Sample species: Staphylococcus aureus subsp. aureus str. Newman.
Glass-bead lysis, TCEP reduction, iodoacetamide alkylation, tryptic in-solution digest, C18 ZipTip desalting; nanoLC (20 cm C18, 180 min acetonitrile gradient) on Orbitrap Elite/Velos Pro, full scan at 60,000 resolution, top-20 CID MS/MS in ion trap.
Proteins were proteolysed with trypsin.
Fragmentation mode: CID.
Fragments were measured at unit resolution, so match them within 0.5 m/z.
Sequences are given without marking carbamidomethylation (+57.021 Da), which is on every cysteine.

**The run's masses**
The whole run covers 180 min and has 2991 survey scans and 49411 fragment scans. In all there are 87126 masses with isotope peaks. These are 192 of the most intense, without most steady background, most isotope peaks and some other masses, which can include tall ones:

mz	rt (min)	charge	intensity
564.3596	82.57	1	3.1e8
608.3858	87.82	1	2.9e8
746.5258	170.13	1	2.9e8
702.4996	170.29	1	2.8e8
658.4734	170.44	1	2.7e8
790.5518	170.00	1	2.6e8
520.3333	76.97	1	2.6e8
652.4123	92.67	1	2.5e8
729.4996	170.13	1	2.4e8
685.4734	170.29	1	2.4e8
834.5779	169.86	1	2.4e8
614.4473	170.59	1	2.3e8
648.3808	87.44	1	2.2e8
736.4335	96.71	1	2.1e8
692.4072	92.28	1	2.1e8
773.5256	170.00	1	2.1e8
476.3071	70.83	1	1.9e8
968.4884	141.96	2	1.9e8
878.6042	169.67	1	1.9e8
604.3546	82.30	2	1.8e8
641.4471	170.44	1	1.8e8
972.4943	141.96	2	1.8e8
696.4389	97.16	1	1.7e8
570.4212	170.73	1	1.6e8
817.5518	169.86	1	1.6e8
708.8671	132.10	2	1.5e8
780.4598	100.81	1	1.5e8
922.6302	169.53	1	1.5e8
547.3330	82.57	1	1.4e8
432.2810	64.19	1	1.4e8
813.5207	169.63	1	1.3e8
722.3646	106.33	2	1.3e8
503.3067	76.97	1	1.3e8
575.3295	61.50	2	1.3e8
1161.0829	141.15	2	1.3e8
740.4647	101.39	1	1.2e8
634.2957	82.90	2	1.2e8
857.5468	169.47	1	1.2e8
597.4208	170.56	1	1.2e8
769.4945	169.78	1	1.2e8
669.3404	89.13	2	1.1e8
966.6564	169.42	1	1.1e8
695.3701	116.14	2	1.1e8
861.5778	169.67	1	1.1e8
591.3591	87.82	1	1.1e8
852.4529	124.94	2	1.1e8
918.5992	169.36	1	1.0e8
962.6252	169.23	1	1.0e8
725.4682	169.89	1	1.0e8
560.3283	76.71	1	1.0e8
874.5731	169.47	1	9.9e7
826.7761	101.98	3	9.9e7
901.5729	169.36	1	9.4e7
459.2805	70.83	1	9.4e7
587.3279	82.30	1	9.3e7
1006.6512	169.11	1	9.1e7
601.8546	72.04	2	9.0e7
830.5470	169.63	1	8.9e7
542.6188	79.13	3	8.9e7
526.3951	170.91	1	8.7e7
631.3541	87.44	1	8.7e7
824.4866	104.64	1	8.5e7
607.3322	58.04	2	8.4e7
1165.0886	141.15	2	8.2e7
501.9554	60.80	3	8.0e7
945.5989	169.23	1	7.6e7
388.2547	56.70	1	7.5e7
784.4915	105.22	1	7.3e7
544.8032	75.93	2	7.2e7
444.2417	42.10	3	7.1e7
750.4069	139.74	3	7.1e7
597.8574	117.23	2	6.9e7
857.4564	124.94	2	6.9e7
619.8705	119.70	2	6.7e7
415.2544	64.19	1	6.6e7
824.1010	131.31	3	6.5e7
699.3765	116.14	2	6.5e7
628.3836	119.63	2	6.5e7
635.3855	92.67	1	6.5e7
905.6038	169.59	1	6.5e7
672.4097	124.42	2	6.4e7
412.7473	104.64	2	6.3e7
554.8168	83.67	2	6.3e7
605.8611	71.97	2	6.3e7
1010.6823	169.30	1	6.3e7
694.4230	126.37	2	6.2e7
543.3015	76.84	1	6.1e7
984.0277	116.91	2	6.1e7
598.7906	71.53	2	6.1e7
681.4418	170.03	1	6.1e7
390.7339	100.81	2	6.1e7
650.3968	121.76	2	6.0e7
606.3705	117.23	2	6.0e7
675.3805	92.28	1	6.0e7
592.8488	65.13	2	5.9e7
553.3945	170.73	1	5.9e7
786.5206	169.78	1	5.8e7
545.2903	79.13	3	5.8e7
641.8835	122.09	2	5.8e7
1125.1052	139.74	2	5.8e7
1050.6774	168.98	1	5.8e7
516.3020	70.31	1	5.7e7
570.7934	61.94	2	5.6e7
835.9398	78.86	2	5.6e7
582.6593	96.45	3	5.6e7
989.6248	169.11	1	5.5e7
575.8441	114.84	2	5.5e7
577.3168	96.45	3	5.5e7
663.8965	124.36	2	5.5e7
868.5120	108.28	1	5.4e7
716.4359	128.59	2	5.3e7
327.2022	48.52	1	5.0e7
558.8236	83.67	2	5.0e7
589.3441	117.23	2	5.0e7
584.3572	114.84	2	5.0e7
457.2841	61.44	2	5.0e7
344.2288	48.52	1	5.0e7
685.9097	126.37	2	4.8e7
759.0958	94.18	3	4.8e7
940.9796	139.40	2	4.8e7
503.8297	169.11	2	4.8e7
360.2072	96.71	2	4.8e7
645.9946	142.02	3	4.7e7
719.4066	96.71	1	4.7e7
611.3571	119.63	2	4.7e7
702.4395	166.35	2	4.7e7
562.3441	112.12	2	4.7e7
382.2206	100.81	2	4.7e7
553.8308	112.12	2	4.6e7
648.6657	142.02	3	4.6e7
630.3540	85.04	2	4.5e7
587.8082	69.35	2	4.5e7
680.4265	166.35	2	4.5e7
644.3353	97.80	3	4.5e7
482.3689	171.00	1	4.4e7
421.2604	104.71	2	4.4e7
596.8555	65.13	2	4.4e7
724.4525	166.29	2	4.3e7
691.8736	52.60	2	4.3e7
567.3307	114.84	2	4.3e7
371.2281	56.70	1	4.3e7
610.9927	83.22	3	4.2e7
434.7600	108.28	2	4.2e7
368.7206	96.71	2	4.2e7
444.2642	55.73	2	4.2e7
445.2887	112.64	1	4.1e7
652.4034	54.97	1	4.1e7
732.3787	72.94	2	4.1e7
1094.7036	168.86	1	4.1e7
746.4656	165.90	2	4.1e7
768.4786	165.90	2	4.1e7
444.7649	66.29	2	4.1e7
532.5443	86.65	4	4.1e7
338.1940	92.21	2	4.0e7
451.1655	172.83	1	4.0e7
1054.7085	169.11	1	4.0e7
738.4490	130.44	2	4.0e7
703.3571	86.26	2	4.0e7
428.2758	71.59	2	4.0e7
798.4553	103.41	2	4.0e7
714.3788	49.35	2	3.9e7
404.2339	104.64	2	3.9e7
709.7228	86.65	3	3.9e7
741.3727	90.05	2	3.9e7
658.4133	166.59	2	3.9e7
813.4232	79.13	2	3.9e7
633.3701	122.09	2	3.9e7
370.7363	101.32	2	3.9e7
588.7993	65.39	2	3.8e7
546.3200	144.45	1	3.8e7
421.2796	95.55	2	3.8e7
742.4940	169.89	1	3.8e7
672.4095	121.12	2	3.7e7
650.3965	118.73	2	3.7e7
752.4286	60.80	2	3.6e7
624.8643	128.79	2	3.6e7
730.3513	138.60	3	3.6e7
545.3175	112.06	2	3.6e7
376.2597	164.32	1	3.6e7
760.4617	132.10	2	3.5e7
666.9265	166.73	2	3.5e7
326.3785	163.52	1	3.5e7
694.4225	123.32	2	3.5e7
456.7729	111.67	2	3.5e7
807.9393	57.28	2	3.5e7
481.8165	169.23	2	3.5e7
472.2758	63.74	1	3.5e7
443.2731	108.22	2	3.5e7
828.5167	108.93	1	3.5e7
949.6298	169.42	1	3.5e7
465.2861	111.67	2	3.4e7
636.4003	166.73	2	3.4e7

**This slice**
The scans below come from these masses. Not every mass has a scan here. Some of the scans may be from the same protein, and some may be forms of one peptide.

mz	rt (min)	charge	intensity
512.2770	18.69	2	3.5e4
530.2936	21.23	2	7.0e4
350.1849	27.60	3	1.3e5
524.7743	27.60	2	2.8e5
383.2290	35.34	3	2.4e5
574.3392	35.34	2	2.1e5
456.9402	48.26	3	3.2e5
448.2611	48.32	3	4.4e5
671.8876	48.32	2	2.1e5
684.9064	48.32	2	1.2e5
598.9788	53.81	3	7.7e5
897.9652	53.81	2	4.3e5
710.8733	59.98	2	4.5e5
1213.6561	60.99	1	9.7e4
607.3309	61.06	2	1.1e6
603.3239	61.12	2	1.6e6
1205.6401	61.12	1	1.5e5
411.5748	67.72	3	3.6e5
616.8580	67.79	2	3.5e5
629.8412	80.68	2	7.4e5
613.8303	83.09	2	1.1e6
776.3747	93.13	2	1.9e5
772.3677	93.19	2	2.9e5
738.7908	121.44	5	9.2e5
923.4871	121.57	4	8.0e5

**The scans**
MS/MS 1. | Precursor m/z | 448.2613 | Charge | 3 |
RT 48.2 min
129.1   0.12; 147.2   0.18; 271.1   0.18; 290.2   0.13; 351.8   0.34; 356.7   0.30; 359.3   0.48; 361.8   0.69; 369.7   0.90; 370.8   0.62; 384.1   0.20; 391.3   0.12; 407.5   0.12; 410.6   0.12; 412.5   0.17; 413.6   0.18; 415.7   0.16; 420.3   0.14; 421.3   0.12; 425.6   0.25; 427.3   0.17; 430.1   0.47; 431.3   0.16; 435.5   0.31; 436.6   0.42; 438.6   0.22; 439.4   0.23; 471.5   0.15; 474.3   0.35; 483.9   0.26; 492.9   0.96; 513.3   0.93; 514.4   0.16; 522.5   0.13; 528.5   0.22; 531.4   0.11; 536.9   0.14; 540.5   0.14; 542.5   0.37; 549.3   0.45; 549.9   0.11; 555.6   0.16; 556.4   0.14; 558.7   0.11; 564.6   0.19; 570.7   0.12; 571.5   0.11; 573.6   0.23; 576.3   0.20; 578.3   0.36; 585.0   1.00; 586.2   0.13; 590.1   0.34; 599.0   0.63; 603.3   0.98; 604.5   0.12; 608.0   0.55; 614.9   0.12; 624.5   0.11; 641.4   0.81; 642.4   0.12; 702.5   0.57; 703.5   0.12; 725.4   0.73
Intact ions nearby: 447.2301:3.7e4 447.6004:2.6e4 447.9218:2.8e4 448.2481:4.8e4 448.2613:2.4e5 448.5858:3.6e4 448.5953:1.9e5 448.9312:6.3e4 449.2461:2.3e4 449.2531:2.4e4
Peptide candidates:
* NRIEKVEDVLK, probability 99%
Protein: Polyribonucleotide nucleotidyltransferase (pnp, A6QGH3)
Peak identities:
147.2 y_1
359.3 y_3
474.3 y_4
603.3 y_5
702.5 y_6
351.8 y_6++
415.7 y_7++
536.9 y_9++
614.9 y_10++
271.1 b_2
513.3 b_4
641.4 b_5
435.5 b_7++
492.9 b_8++
542.5 b_9++
599.0 b_10++
129.1 y_1-H2O
483.9 b_8-H2O++
361.8 b_6-H2O++ or b_9+++
514.4 b_4 13C
604.5 y_5 13C
642.4 b_5 13C
703.5 y_6 13C

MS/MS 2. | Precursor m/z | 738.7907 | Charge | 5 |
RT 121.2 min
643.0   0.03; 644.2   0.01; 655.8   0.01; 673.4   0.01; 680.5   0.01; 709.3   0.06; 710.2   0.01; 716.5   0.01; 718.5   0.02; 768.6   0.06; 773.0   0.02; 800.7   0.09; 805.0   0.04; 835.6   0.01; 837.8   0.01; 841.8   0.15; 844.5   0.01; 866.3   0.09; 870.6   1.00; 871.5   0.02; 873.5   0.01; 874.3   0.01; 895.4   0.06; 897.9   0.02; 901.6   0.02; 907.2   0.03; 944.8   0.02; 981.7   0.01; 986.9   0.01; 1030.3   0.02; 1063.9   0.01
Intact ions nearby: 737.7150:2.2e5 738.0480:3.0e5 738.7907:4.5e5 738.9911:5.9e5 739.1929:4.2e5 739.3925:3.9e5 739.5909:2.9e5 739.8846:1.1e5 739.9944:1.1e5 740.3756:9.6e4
Peptide candidates:
* LVDFQQQIVDHIQPVKQEFIPAERDEALVER, probability 90%
Protein: Polyribonucleotide nucleotidyltransferase (pnp, A6QGH3)
Peak identities:
643.0 y_11++
773.0 y_13++
907.2 y_23+++

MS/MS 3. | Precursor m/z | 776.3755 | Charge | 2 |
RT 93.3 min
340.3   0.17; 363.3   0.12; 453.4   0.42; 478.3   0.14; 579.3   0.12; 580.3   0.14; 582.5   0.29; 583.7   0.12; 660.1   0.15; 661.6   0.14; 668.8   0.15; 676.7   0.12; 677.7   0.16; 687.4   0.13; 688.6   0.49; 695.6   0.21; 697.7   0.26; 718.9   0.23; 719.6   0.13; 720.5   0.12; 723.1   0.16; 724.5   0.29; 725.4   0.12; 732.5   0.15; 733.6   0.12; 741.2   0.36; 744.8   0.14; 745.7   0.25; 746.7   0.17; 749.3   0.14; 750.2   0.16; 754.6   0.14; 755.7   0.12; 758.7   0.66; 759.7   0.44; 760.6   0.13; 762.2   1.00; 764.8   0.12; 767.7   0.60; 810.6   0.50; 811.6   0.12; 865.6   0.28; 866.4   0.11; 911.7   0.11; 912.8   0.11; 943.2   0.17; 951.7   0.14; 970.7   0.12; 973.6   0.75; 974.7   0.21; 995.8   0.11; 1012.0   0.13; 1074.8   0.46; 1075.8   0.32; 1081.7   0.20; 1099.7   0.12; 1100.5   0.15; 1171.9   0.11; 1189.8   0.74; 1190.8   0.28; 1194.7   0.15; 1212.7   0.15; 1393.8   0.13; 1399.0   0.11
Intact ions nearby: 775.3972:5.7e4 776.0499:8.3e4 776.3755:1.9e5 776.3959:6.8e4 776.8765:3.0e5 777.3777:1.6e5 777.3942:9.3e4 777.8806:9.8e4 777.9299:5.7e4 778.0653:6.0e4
Peptide candidates:
* SAGFDTYDLELANK[Label:13C(6)15N(2)], probability 99%
Protein: D-lactate dehydrogenase (NWMN_2459, A0A0H3KAJ0)
Peak identities:
340.3 y_3
453.4 y_4
582.5 y_5
695.6 y_6
810.6 y_7
973.6 y_8
1074.8 y_9
1189.8 y_10
1393.8 y_12
697.7 y_12++
363.3 b_4
478.3 b_5
579.3 b_6
970.7 b_9
1099.7 b_10
1212.7 b_11
724.5 b_7-H2O
1194.7 b_11-H2O
767.7 precursor-H2O++
583.7 y_5 13C
725.4 b_7-H2O 13C
811.6 y_7 13C
974.7 y_8 13C
1075.8 y_9 13C
1190.8 y_10 13C

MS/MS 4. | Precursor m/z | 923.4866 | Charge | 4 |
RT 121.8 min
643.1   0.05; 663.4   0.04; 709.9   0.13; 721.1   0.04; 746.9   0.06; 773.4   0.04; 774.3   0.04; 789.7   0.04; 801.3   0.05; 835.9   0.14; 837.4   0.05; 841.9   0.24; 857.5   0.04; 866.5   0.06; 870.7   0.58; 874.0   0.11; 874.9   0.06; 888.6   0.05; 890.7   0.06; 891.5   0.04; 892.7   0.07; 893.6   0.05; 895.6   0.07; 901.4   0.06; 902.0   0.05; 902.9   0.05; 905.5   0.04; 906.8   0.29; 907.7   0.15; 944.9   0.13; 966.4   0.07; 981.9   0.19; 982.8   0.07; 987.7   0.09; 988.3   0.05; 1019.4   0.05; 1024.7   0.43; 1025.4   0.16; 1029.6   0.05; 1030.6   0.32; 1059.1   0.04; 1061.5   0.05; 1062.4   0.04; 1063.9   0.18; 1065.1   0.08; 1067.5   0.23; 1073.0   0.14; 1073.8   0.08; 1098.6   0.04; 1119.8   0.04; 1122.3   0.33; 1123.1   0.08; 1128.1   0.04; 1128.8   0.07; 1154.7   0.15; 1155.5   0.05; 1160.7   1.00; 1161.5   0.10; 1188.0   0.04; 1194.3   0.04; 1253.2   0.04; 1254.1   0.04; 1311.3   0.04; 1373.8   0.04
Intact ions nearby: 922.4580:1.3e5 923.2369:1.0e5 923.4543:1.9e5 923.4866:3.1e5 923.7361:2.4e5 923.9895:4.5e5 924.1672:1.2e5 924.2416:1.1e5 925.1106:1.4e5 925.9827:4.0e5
Peptide candidates:
* LVDFQQQIVDHIQPVKQEFIPAERDEALVER as its M+1 isotope, probability 40%
* LVDFQQQIVDHIQPVKQ[Deamidated]EFIPAERDEALVER, probability 30%
Protein: Polyribonucleotide nucleotidyltransferase (pnp, A6QGH3), if the peptide is right
Peak identities, taking the likeliest candidate:
987.7 y_8
1063.9 y_18++
874.0 y_22+++
906.8 y_23+++
944.9 b_16++ or y_24+++

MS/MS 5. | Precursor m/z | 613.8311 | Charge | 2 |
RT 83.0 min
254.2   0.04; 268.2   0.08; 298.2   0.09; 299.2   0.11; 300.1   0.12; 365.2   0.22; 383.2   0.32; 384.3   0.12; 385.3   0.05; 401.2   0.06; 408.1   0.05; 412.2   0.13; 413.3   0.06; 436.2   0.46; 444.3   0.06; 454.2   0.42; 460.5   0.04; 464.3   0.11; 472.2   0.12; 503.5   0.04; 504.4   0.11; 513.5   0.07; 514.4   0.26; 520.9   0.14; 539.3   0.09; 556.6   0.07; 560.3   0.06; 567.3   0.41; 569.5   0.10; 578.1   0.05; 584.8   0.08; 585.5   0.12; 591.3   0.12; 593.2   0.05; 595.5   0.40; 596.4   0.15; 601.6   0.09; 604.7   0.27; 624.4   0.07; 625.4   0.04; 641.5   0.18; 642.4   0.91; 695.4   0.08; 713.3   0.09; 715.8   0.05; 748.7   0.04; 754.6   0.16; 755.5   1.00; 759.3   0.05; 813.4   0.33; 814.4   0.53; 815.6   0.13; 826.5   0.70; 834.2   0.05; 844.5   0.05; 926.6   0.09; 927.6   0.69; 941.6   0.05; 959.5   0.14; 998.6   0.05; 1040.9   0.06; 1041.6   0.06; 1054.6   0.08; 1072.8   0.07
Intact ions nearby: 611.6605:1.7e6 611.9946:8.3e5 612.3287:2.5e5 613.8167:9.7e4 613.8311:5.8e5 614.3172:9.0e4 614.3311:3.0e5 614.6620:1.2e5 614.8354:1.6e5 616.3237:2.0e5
Peptide candidates:
* EGITAIQMDIK[Label:13C(6)15N(2)], probability 99%
Protein: Polyribonucleotide nucleotidyltransferase (pnp, A6QGH3)
Peak identities:
268.2 y_2
514.4 y_4
642.4 y_5
755.5 y_6
826.5 y_7
927.6 y_8
464.3 y_8++
520.9 y_9++
300.1 b_3
401.2 b_4
472.2 b_5
585.5 b_6
713.3 b_7
844.5 b_8
959.5 b_9
365.2 y_3-H2O
624.4 y_5-H2O
454.2 b_5-H2O
567.3 b_6-H2O
695.4 b_7-H2O
941.6 b_9-H2O
1054.6 b_10-H2O
444.3 a_5
383.2 y_3 or b_4-H2O
604.7 precursor-H2O++

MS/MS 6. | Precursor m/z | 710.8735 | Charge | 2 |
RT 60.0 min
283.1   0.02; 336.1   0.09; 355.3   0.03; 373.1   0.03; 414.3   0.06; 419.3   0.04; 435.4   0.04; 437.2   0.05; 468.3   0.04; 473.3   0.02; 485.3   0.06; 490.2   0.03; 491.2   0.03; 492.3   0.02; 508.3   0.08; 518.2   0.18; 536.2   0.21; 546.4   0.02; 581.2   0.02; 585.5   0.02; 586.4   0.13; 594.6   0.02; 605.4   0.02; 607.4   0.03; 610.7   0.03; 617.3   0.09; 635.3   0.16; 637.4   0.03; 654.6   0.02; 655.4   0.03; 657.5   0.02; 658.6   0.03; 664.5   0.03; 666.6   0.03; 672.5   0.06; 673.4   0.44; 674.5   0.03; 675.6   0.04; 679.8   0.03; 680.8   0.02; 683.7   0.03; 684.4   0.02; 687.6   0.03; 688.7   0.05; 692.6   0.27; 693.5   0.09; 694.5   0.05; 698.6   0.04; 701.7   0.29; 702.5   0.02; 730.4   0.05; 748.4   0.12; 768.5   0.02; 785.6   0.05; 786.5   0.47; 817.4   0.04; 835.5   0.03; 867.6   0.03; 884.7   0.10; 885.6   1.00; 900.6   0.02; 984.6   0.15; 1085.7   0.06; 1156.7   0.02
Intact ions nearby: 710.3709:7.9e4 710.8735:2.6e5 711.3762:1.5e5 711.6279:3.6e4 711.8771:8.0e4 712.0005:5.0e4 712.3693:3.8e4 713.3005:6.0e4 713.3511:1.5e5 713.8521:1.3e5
Peptide candidates:
* YGDTVVLSTATASK[Label:13C(6)15N(2)], probability 99%
Protein: Polyribonucleotide nucleotidyltransferase (pnp, A6QGH3)
Peak identities:
414.3 y_4
485.3 y_5
586.4 y_6
673.4 y_7
786.5 y_8
885.6 y_9
984.6 y_10
1085.7 y_11
336.1 b_3
437.2 b_4
536.2 b_5
635.3 b_6
748.4 b_7
835.5 b_8
468.3 y_5-NH3
655.4 y_7-H2O
768.5 y_8-H2O
867.6 y_9-H2O
419.3 b_4-H2O
518.2 b_5-H2O
617.3 b_6-H2O
730.4 b_7-H2O
817.4 b_8-H2O
508.3 a_5
607.4 a_6
701.7 precursor-H2O++
674.5 y_7 13C

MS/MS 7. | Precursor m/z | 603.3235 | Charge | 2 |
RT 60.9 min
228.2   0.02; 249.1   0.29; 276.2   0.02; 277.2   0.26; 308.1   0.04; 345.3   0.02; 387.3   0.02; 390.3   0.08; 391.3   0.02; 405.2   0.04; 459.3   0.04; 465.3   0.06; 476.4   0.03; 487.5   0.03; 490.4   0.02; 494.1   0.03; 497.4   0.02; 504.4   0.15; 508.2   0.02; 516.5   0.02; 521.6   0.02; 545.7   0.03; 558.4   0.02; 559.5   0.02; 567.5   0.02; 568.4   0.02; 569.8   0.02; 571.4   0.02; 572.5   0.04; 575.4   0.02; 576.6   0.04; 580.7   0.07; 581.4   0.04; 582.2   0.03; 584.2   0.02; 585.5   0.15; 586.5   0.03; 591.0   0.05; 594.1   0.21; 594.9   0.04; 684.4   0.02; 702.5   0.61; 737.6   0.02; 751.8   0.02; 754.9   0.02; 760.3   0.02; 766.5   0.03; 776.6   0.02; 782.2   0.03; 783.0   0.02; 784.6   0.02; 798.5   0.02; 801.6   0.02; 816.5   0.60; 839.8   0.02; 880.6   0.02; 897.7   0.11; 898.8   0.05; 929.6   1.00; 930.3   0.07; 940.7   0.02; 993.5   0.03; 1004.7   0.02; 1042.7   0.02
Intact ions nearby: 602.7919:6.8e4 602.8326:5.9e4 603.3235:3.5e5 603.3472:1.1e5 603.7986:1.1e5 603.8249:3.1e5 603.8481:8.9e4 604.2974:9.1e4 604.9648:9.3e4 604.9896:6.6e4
Peptide candidates:
* YIINPTVEEK, probability 99%
Protein: Polyribonucleotide nucleotidyltransferase (pnp, A6QGH3)
Peak identities:
276.2 y_2
405.2 y_3
702.5 y_6
816.5 y_7
929.6 y_8
277.2 b_2
390.3 b_3
387.3 y_3-H2O
249.1 a_2
476.4 a_4
504.4 y_4 or b_4
594.1 precursor-H2O++
391.3 b_3 13C

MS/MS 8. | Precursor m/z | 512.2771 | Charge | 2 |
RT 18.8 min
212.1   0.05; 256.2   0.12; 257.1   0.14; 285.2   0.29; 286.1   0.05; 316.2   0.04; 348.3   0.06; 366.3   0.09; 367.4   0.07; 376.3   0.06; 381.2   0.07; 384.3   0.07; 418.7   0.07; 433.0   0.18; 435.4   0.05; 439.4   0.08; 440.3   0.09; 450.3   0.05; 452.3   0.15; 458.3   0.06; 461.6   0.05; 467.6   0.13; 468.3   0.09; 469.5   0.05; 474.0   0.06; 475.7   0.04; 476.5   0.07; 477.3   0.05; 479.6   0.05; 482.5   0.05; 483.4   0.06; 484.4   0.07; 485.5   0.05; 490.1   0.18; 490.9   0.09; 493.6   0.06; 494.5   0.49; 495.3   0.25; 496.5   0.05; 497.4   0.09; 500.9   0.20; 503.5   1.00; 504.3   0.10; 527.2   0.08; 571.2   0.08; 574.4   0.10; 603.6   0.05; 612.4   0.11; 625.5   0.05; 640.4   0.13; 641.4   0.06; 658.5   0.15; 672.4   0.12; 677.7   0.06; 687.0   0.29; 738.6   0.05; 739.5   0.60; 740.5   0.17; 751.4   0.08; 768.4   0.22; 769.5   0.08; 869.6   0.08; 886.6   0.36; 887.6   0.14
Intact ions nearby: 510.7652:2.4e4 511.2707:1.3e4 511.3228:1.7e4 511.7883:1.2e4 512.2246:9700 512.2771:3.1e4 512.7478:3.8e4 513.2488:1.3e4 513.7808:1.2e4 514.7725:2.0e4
Peptide candidates:
* HFNQIQTK[Label:13C(6)15N(2)], probability 99%
Protein: D-lactate dehydrogenase (NWMN_2459, A0A0H3KAJ0)
Peak identities:
256.2 y_2
384.3 y_3
497.4 y_4
625.5 y_5
739.5 y_6
886.6 y_7
285.2 b_2
527.2 b_4
640.4 b_5
768.4 b_6
366.3 y_3-H2O
381.2 b_3-H2O
751.4 b_6-NH3
257.1 a_2
612.4 a_5
503.5 precursor-H2O++
641.4 b_5 13C
740.5 y_6 13C
769.5 b_6 13C
887.6 y_7 13C

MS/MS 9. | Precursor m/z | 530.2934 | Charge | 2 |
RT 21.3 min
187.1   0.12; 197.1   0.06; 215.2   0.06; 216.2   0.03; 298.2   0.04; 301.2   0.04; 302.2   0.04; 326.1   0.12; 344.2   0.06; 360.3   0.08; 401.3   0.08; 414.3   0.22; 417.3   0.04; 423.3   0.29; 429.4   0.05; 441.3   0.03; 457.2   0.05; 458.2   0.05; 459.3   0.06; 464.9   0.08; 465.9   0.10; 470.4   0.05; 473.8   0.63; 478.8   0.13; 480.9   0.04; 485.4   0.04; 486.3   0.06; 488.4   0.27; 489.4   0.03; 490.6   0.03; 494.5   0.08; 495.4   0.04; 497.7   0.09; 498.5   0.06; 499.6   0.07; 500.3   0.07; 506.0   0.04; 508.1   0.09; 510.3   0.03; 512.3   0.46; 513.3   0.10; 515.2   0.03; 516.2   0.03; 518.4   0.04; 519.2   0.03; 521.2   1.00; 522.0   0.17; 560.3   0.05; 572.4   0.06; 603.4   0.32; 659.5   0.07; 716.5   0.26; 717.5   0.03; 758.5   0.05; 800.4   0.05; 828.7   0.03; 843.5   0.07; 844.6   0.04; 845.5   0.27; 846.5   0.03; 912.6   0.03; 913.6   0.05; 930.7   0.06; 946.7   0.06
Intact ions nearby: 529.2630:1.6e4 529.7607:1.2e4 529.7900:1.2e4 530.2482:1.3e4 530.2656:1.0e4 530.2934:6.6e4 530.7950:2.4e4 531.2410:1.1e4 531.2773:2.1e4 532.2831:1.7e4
Peptide candidates:
* ITEIDKQGR, probability 99%
Protein: Polyribonucleotide nucleotidyltransferase (pnp, A6QGH3)
Peak identities:
360.3 y_3
488.4 y_4
603.4 y_5
716.5 y_6
845.5 y_7
423.3 y_7++
473.8 y_8++
344.2 b_3
572.4 b_5
470.4 y_4-H2O
414.3 y_7-H2O++
464.9 y_8-H2O++
197.1 b_2-H2O
326.1 b_3-H2O
187.1 a_2
429.4 a_4
521.2 precursor-H2O++
489.4 y_4 13C
717.5 y_6 13C
846.5 y_7 13C

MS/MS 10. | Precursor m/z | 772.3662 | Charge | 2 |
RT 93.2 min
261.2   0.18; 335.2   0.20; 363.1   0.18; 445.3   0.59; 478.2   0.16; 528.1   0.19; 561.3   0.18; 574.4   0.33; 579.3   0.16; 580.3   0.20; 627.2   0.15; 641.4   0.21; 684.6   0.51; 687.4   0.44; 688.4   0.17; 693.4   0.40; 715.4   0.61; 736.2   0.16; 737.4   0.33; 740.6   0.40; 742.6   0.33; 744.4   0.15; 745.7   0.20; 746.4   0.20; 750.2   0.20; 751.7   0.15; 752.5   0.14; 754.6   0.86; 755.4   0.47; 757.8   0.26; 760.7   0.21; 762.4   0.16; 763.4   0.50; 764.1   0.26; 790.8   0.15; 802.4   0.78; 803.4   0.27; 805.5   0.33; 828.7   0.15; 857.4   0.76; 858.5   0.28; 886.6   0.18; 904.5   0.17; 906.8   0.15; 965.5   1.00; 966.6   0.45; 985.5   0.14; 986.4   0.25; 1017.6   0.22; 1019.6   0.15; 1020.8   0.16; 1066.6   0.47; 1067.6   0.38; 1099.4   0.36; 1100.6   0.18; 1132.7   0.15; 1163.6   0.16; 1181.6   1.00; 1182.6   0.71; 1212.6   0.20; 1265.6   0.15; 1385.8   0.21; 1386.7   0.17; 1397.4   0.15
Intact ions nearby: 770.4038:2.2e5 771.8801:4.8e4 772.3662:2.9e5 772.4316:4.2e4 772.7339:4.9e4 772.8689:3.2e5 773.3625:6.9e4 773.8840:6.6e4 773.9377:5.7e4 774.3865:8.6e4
Compared with scan 3, the neutral mass is about 8.02 Da lighter. Recurring here: scan 3's b_4, b_5, b_6, b_10 and b_11. Moved by the same mass: scan 3's y_4 to 445.3, y_5 to 574.4, y_6 to 687.4, y_7 to 802.4, y_8 to 965.5.
Peptide candidates:
* SAGFDTYDLELANK, probability 99%
Protein: D-lactate dehydrogenase (NWMN_2459, A0A0H3KAJ0)
Peak identities:
261.2 y_2
445.3 y_4
574.4 y_5
687.4 y_6
802.4 y_7
965.5 y_8
1066.6 y_9
1181.6 y_10
1385.8 y_12
693.4 y_12++
363.1 b_4
478.2 b_5
579.3 b_6
742.6 b_7
857.4 b_8
1099.4 b_10
1212.6 b_11
1163.6 y_10-H2O
561.3 b_6-H2O
1265.6 b_12-H2O
335.2 a_4
763.4 precursor-H2O++
688.4 y_6 13C
803.4 y_7 13C
858.5 b_8 13C
966.6 y_8 13C
1067.6 y_9 13C
1182.6 y_10 13C
1386.7 y_12 13C

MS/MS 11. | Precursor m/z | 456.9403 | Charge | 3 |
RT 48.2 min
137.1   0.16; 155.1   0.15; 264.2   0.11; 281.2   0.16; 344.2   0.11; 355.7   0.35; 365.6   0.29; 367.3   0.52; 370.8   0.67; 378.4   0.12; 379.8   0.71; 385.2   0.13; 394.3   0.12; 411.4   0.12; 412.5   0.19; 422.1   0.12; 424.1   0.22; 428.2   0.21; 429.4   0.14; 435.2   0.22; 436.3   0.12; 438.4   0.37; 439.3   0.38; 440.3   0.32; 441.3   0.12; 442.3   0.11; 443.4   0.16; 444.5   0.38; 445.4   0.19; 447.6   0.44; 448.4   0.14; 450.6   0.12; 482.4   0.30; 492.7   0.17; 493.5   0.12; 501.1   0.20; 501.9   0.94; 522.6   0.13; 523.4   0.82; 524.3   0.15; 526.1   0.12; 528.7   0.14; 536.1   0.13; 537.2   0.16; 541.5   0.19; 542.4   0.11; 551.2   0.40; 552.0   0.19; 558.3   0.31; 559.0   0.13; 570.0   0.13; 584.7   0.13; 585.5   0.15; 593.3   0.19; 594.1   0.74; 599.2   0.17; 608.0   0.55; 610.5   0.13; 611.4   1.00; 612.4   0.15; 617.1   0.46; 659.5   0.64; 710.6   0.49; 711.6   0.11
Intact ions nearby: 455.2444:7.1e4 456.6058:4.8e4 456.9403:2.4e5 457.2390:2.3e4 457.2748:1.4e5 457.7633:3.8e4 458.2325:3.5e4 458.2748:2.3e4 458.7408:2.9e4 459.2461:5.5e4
Peptide candidates:
* NR[Label:13C(6)15N(4)]IEK[Label:13C(6)15N(2)]VEDVLK[Label:13C(6)15N(2)], probability 99%
Protein: Polyribonucleotide nucleotidyltransferase (pnp, A6QGH3)
Peak identities:
155.1 y_1
367.3 y_3
482.4 y_4
611.4 y_5
710.6 y_6
355.7 y_6++
424.1 y_7++
281.2 b_2
394.3 b_3
523.4 b_4
659.5 b_5
379.8 b_6++
444.5 b_7++
501.9 b_8++
551.2 b_9++
608.0 b_10++
264.2 b_2-NH3
524.3 b_4 13C
612.4 y_5 13C
711.6 y_6 13C

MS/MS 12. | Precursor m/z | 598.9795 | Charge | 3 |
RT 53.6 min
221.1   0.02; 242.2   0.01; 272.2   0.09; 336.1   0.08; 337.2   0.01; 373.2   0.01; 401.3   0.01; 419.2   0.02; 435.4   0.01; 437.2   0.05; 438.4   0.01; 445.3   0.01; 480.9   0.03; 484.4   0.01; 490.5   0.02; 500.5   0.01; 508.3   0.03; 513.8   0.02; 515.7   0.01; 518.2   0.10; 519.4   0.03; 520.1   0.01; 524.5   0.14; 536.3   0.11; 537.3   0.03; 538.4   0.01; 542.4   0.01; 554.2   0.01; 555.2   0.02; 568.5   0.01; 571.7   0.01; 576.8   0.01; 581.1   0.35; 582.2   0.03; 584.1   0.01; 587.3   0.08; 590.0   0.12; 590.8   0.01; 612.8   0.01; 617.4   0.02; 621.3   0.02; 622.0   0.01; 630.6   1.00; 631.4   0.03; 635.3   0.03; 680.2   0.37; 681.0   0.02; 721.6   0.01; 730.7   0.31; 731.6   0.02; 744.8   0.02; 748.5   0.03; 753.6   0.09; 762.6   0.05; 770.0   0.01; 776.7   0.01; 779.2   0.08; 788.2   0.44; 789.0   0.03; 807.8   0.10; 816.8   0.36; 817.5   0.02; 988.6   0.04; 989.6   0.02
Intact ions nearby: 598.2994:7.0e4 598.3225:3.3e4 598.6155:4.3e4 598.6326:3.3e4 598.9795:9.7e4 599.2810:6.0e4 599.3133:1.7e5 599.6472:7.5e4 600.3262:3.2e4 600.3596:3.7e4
Against scan 6, this peptide measures about 374.18 Da heavier. Shared peaks include scan 6's b_3, b_4, b_5, b_6 and b_7.
Peptide candidates:
* YGDTVVLSTATASKEPR, probability 99%
Protein: Polyribonucleotide nucleotidyltransferase (pnp, A6QGH3)
Peak identities:
272.2 y_2
480.9 y_9++
524.5 y_10++
581.1 y_11++
630.6 y_12++
680.2 y_13++
730.7 y_14++
816.8 y_16++
221.1 b_2
336.1 b_3
437.2 b_4
536.3 b_5
635.3 b_6
748.5 b_7
762.6 b_15++
621.3 y_12-H2O++
518.2 b_5-H2O
753.6 b_15-H2O++
508.3 a_5
788.2 y_15++ or y_7
807.8 y_16-H2O++ or y_16-NH3++
438.4 b_4 13C
537.3 b_5 13C

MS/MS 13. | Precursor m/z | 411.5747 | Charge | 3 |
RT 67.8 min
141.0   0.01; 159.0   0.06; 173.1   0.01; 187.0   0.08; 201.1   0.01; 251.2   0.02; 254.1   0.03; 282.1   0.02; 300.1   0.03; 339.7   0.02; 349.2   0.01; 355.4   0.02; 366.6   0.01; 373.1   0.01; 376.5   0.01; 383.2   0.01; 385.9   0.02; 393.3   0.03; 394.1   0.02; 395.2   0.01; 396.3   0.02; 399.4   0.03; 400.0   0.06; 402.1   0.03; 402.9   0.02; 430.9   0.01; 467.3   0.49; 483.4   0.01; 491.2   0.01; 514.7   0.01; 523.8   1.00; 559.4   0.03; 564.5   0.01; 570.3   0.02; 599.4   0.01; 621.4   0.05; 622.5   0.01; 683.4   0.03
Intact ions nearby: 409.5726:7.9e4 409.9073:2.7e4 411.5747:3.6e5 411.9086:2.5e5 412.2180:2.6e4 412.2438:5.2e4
Peptide candidates:
* DALLHISQISK[Label:13C(6)15N(2)], probability 99%
Protein: Polyribonucleotide nucleotidyltransferase (pnp, A6QGH3)
Peak identities:
570.3 y_5
683.4 y_6
467.3 y_8++
523.8 y_9++
559.4 y_10++
187.0 b_2
300.1 b_3
282.1 b_3-H2O
159.0 a_2

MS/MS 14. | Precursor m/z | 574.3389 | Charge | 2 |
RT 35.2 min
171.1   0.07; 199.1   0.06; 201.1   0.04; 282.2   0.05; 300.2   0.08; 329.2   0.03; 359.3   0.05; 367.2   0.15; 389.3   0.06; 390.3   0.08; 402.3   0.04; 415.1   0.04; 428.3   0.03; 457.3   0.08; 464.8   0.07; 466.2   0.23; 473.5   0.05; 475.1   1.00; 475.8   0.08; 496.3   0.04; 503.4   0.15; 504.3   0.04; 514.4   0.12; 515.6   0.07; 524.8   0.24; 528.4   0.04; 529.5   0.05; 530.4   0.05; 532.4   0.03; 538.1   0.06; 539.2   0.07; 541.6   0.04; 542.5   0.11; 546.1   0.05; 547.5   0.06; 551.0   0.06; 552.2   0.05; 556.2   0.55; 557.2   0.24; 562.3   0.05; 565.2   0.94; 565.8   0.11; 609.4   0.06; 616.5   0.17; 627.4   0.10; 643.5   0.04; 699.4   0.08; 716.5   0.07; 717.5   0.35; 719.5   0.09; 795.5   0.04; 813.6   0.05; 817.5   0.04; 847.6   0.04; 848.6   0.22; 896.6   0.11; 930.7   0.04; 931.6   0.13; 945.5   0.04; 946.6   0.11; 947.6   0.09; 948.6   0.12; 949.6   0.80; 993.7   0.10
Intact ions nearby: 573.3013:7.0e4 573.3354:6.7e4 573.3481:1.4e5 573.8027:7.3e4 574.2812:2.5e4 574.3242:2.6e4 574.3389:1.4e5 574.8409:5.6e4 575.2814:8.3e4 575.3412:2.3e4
Peptide candidates:
* VVTMTIK[Label:13C(6)15N(2)]PDK[Label:13C(6)15N(2)], probability 99%
Protein: Polyribonucleotide nucleotidyltransferase (pnp, A6QGH3)
Peak identities:
367.2 y_3
503.4 y_4
616.5 y_5
717.5 y_6
359.3 y_6++
848.6 y_7
949.6 y_8
475.1 y_8++
524.8 y_9++
300.2 b_3
532.4 b_5
993.7 b_9
699.4 y_6-H2O
931.6 y_8-H2O
282.2 b_3-H2O
514.4 b_5-H2O
627.4 b_6-H2O
565.2 precursor-H2O++

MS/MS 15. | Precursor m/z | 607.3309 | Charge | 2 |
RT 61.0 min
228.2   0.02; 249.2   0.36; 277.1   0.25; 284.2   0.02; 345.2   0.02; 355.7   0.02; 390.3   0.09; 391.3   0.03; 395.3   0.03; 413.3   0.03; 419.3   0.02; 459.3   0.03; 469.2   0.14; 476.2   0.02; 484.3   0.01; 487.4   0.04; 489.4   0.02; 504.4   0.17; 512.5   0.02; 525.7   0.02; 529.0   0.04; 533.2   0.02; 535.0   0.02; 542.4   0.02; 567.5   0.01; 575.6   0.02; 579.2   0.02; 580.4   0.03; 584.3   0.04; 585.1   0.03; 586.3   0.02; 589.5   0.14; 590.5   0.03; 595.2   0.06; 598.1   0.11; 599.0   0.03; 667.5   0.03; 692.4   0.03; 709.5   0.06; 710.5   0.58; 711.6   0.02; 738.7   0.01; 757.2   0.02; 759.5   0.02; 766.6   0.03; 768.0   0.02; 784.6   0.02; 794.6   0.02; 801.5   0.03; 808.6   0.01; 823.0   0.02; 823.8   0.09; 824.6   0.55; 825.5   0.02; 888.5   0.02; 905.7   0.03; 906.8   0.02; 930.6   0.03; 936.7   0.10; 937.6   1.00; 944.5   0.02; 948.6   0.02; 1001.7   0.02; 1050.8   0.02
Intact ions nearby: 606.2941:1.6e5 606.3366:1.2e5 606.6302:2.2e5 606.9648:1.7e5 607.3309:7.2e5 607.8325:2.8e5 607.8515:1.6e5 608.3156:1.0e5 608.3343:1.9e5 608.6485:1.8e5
Against scan 7, this peptide measures about 8.01 Da heavier. Shared peaks include that scan's b_2 and b_3. Shifted by that mass: that scan's y_3 to 413.3, y_6 to 710.5, y_7 to 824.6, y_8 to 937.6.
Peptide candidates:
* YIINPTVEEK[Label:13C(6)15N(2)], probability 99%
Protein: Polyribonucleotide nucleotidyltransferase (pnp, A6QGH3)
Peak identities:
413.3 y_3
710.5 y_6
824.6 y_7
937.6 y_8
469.2 y_8++
277.1 b_2
390.3 b_3
504.4 b_4
801.5 b_7
930.6 b_8
395.3 y_3-H2O
692.4 y_6-H2O
487.4 b_4-NH3
249.2 a_2
391.3 b_3 13C
711.6 y_6 13C
825.5 y_7 13C

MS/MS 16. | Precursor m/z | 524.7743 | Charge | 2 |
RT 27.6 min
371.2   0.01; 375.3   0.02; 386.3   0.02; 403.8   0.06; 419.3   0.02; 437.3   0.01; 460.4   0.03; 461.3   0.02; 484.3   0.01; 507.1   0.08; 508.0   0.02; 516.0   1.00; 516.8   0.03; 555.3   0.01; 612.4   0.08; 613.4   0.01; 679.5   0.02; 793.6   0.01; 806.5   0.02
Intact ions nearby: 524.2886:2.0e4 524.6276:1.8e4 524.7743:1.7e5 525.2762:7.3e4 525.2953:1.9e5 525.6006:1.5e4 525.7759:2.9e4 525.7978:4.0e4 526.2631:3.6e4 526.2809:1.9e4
Peptide candidates:
* EIGHGALGER[Label:13C(6)15N(4)], probability 99%
Protein: Polyribonucleotide nucleotidyltransferase (pnp, A6QGH3)
Peak identities:
371.2 y_3
484.3 y_4
612.4 y_6
375.3 y_7++
806.5 y_8
403.8 y_8++
460.4 y_9++
437.3 b_4
419.3 b_4-H2O
516.0 precursor-H2O++
613.4 y_6 13C

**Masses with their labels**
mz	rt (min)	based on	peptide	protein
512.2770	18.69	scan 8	HFNQIQTK[Label:13C(6)15N(2)]	D-lactate dehydrogenase (A0A0H3KAJ0)
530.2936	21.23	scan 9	ITEIDKQGR	pnp
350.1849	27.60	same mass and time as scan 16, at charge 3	EIGHGALGER[Label:13C(6)15N(4)]	pnp
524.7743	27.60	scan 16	EIGHGALGER[Label:13C(6)15N(4)]	pnp
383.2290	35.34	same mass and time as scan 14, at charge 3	VVTMTIK[Label:13C(6)15N(2)]PDK[Label:13C(6)15N(2)]	pnp
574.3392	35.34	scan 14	VVTMTIK[Label:13C(6)15N(2)]PDK[Label:13C(6)15N(2)]	pnp
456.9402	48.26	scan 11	NR[Label:13C(6)15N(4)]IEK[Label:13C(6)15N(2)]VEDVLK[Label:13C(6)15N(2)]	pnp
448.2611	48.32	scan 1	NRIEKVEDVLK	pnp
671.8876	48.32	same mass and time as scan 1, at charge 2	NRIEKVEDVLK	pnp
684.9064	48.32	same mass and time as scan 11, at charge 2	NR[Label:13C(6)15N(4)]IEK[Label:13C(6)15N(2)]VEDVLK[Label:13C(6)15N(2)]	pnp
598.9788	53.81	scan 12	YGDTVVLSTATASKEPR	pnp
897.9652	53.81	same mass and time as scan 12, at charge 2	YGDTVVLSTATASKEPR	pnp
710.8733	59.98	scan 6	YGDTVVLSTATASK[Label:13C(6)15N(2)]	pnp
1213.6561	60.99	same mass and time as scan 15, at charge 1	YIINPTVEEK[Label:13C(6)15N(2)]	pnp
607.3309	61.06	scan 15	YIINPTVEEK[Label:13C(6)15N(2)]	pnp
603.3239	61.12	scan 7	YIINPTVEEK	pnp
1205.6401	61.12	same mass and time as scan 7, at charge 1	YIINPTVEEK	pnp
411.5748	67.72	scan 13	DALLHISQISK[Label:13C(6)15N(2)]	pnp
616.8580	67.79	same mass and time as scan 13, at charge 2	DALLHISQISK[Label:13C(6)15N(2)]	pnp
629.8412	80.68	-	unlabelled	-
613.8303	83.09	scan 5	EGITAIQMDIK[Label:13C(6)15N(2)]	pnp
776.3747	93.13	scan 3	SAGFDTYDLELANK[Label:13C(6)15N(2)]	D-lactate dehydrogenase (A0A0H3KAJ0)
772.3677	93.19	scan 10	SAGFDTYDLELANK	D-lactate dehydrogenase (A0A0H3KAJ0)
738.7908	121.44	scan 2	LVDFQQQIVDHIQPVKQEFIPAERDEALVER	pnp
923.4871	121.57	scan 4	LVDFQQQIVDHIQPVKQEFIPAERDEALVER as its M+1 isotope (only a guess)	pnp, if the peptide is right

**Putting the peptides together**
- Scans 1, 2, 5, 6, 7, 9, 11, 12, 13, 14, 15 and 16: 10 peptides of Polyribonucleotide nucleotidyltransferase (pnp, A6QGH3). These scans cover residues 36-52, 161-170, 215-245, 404-413, 504-514, 559-568, 650-671 and 680-688 of its 698 residues. Scan 4 may belong here too.
- Scans 3, 8 and 10: 2 peptides of D-lactate dehydrogenase (NWMN_2459, A0A0H3KAJ0). These scans cover residues 77-90 and 120-127 of its 332 residues.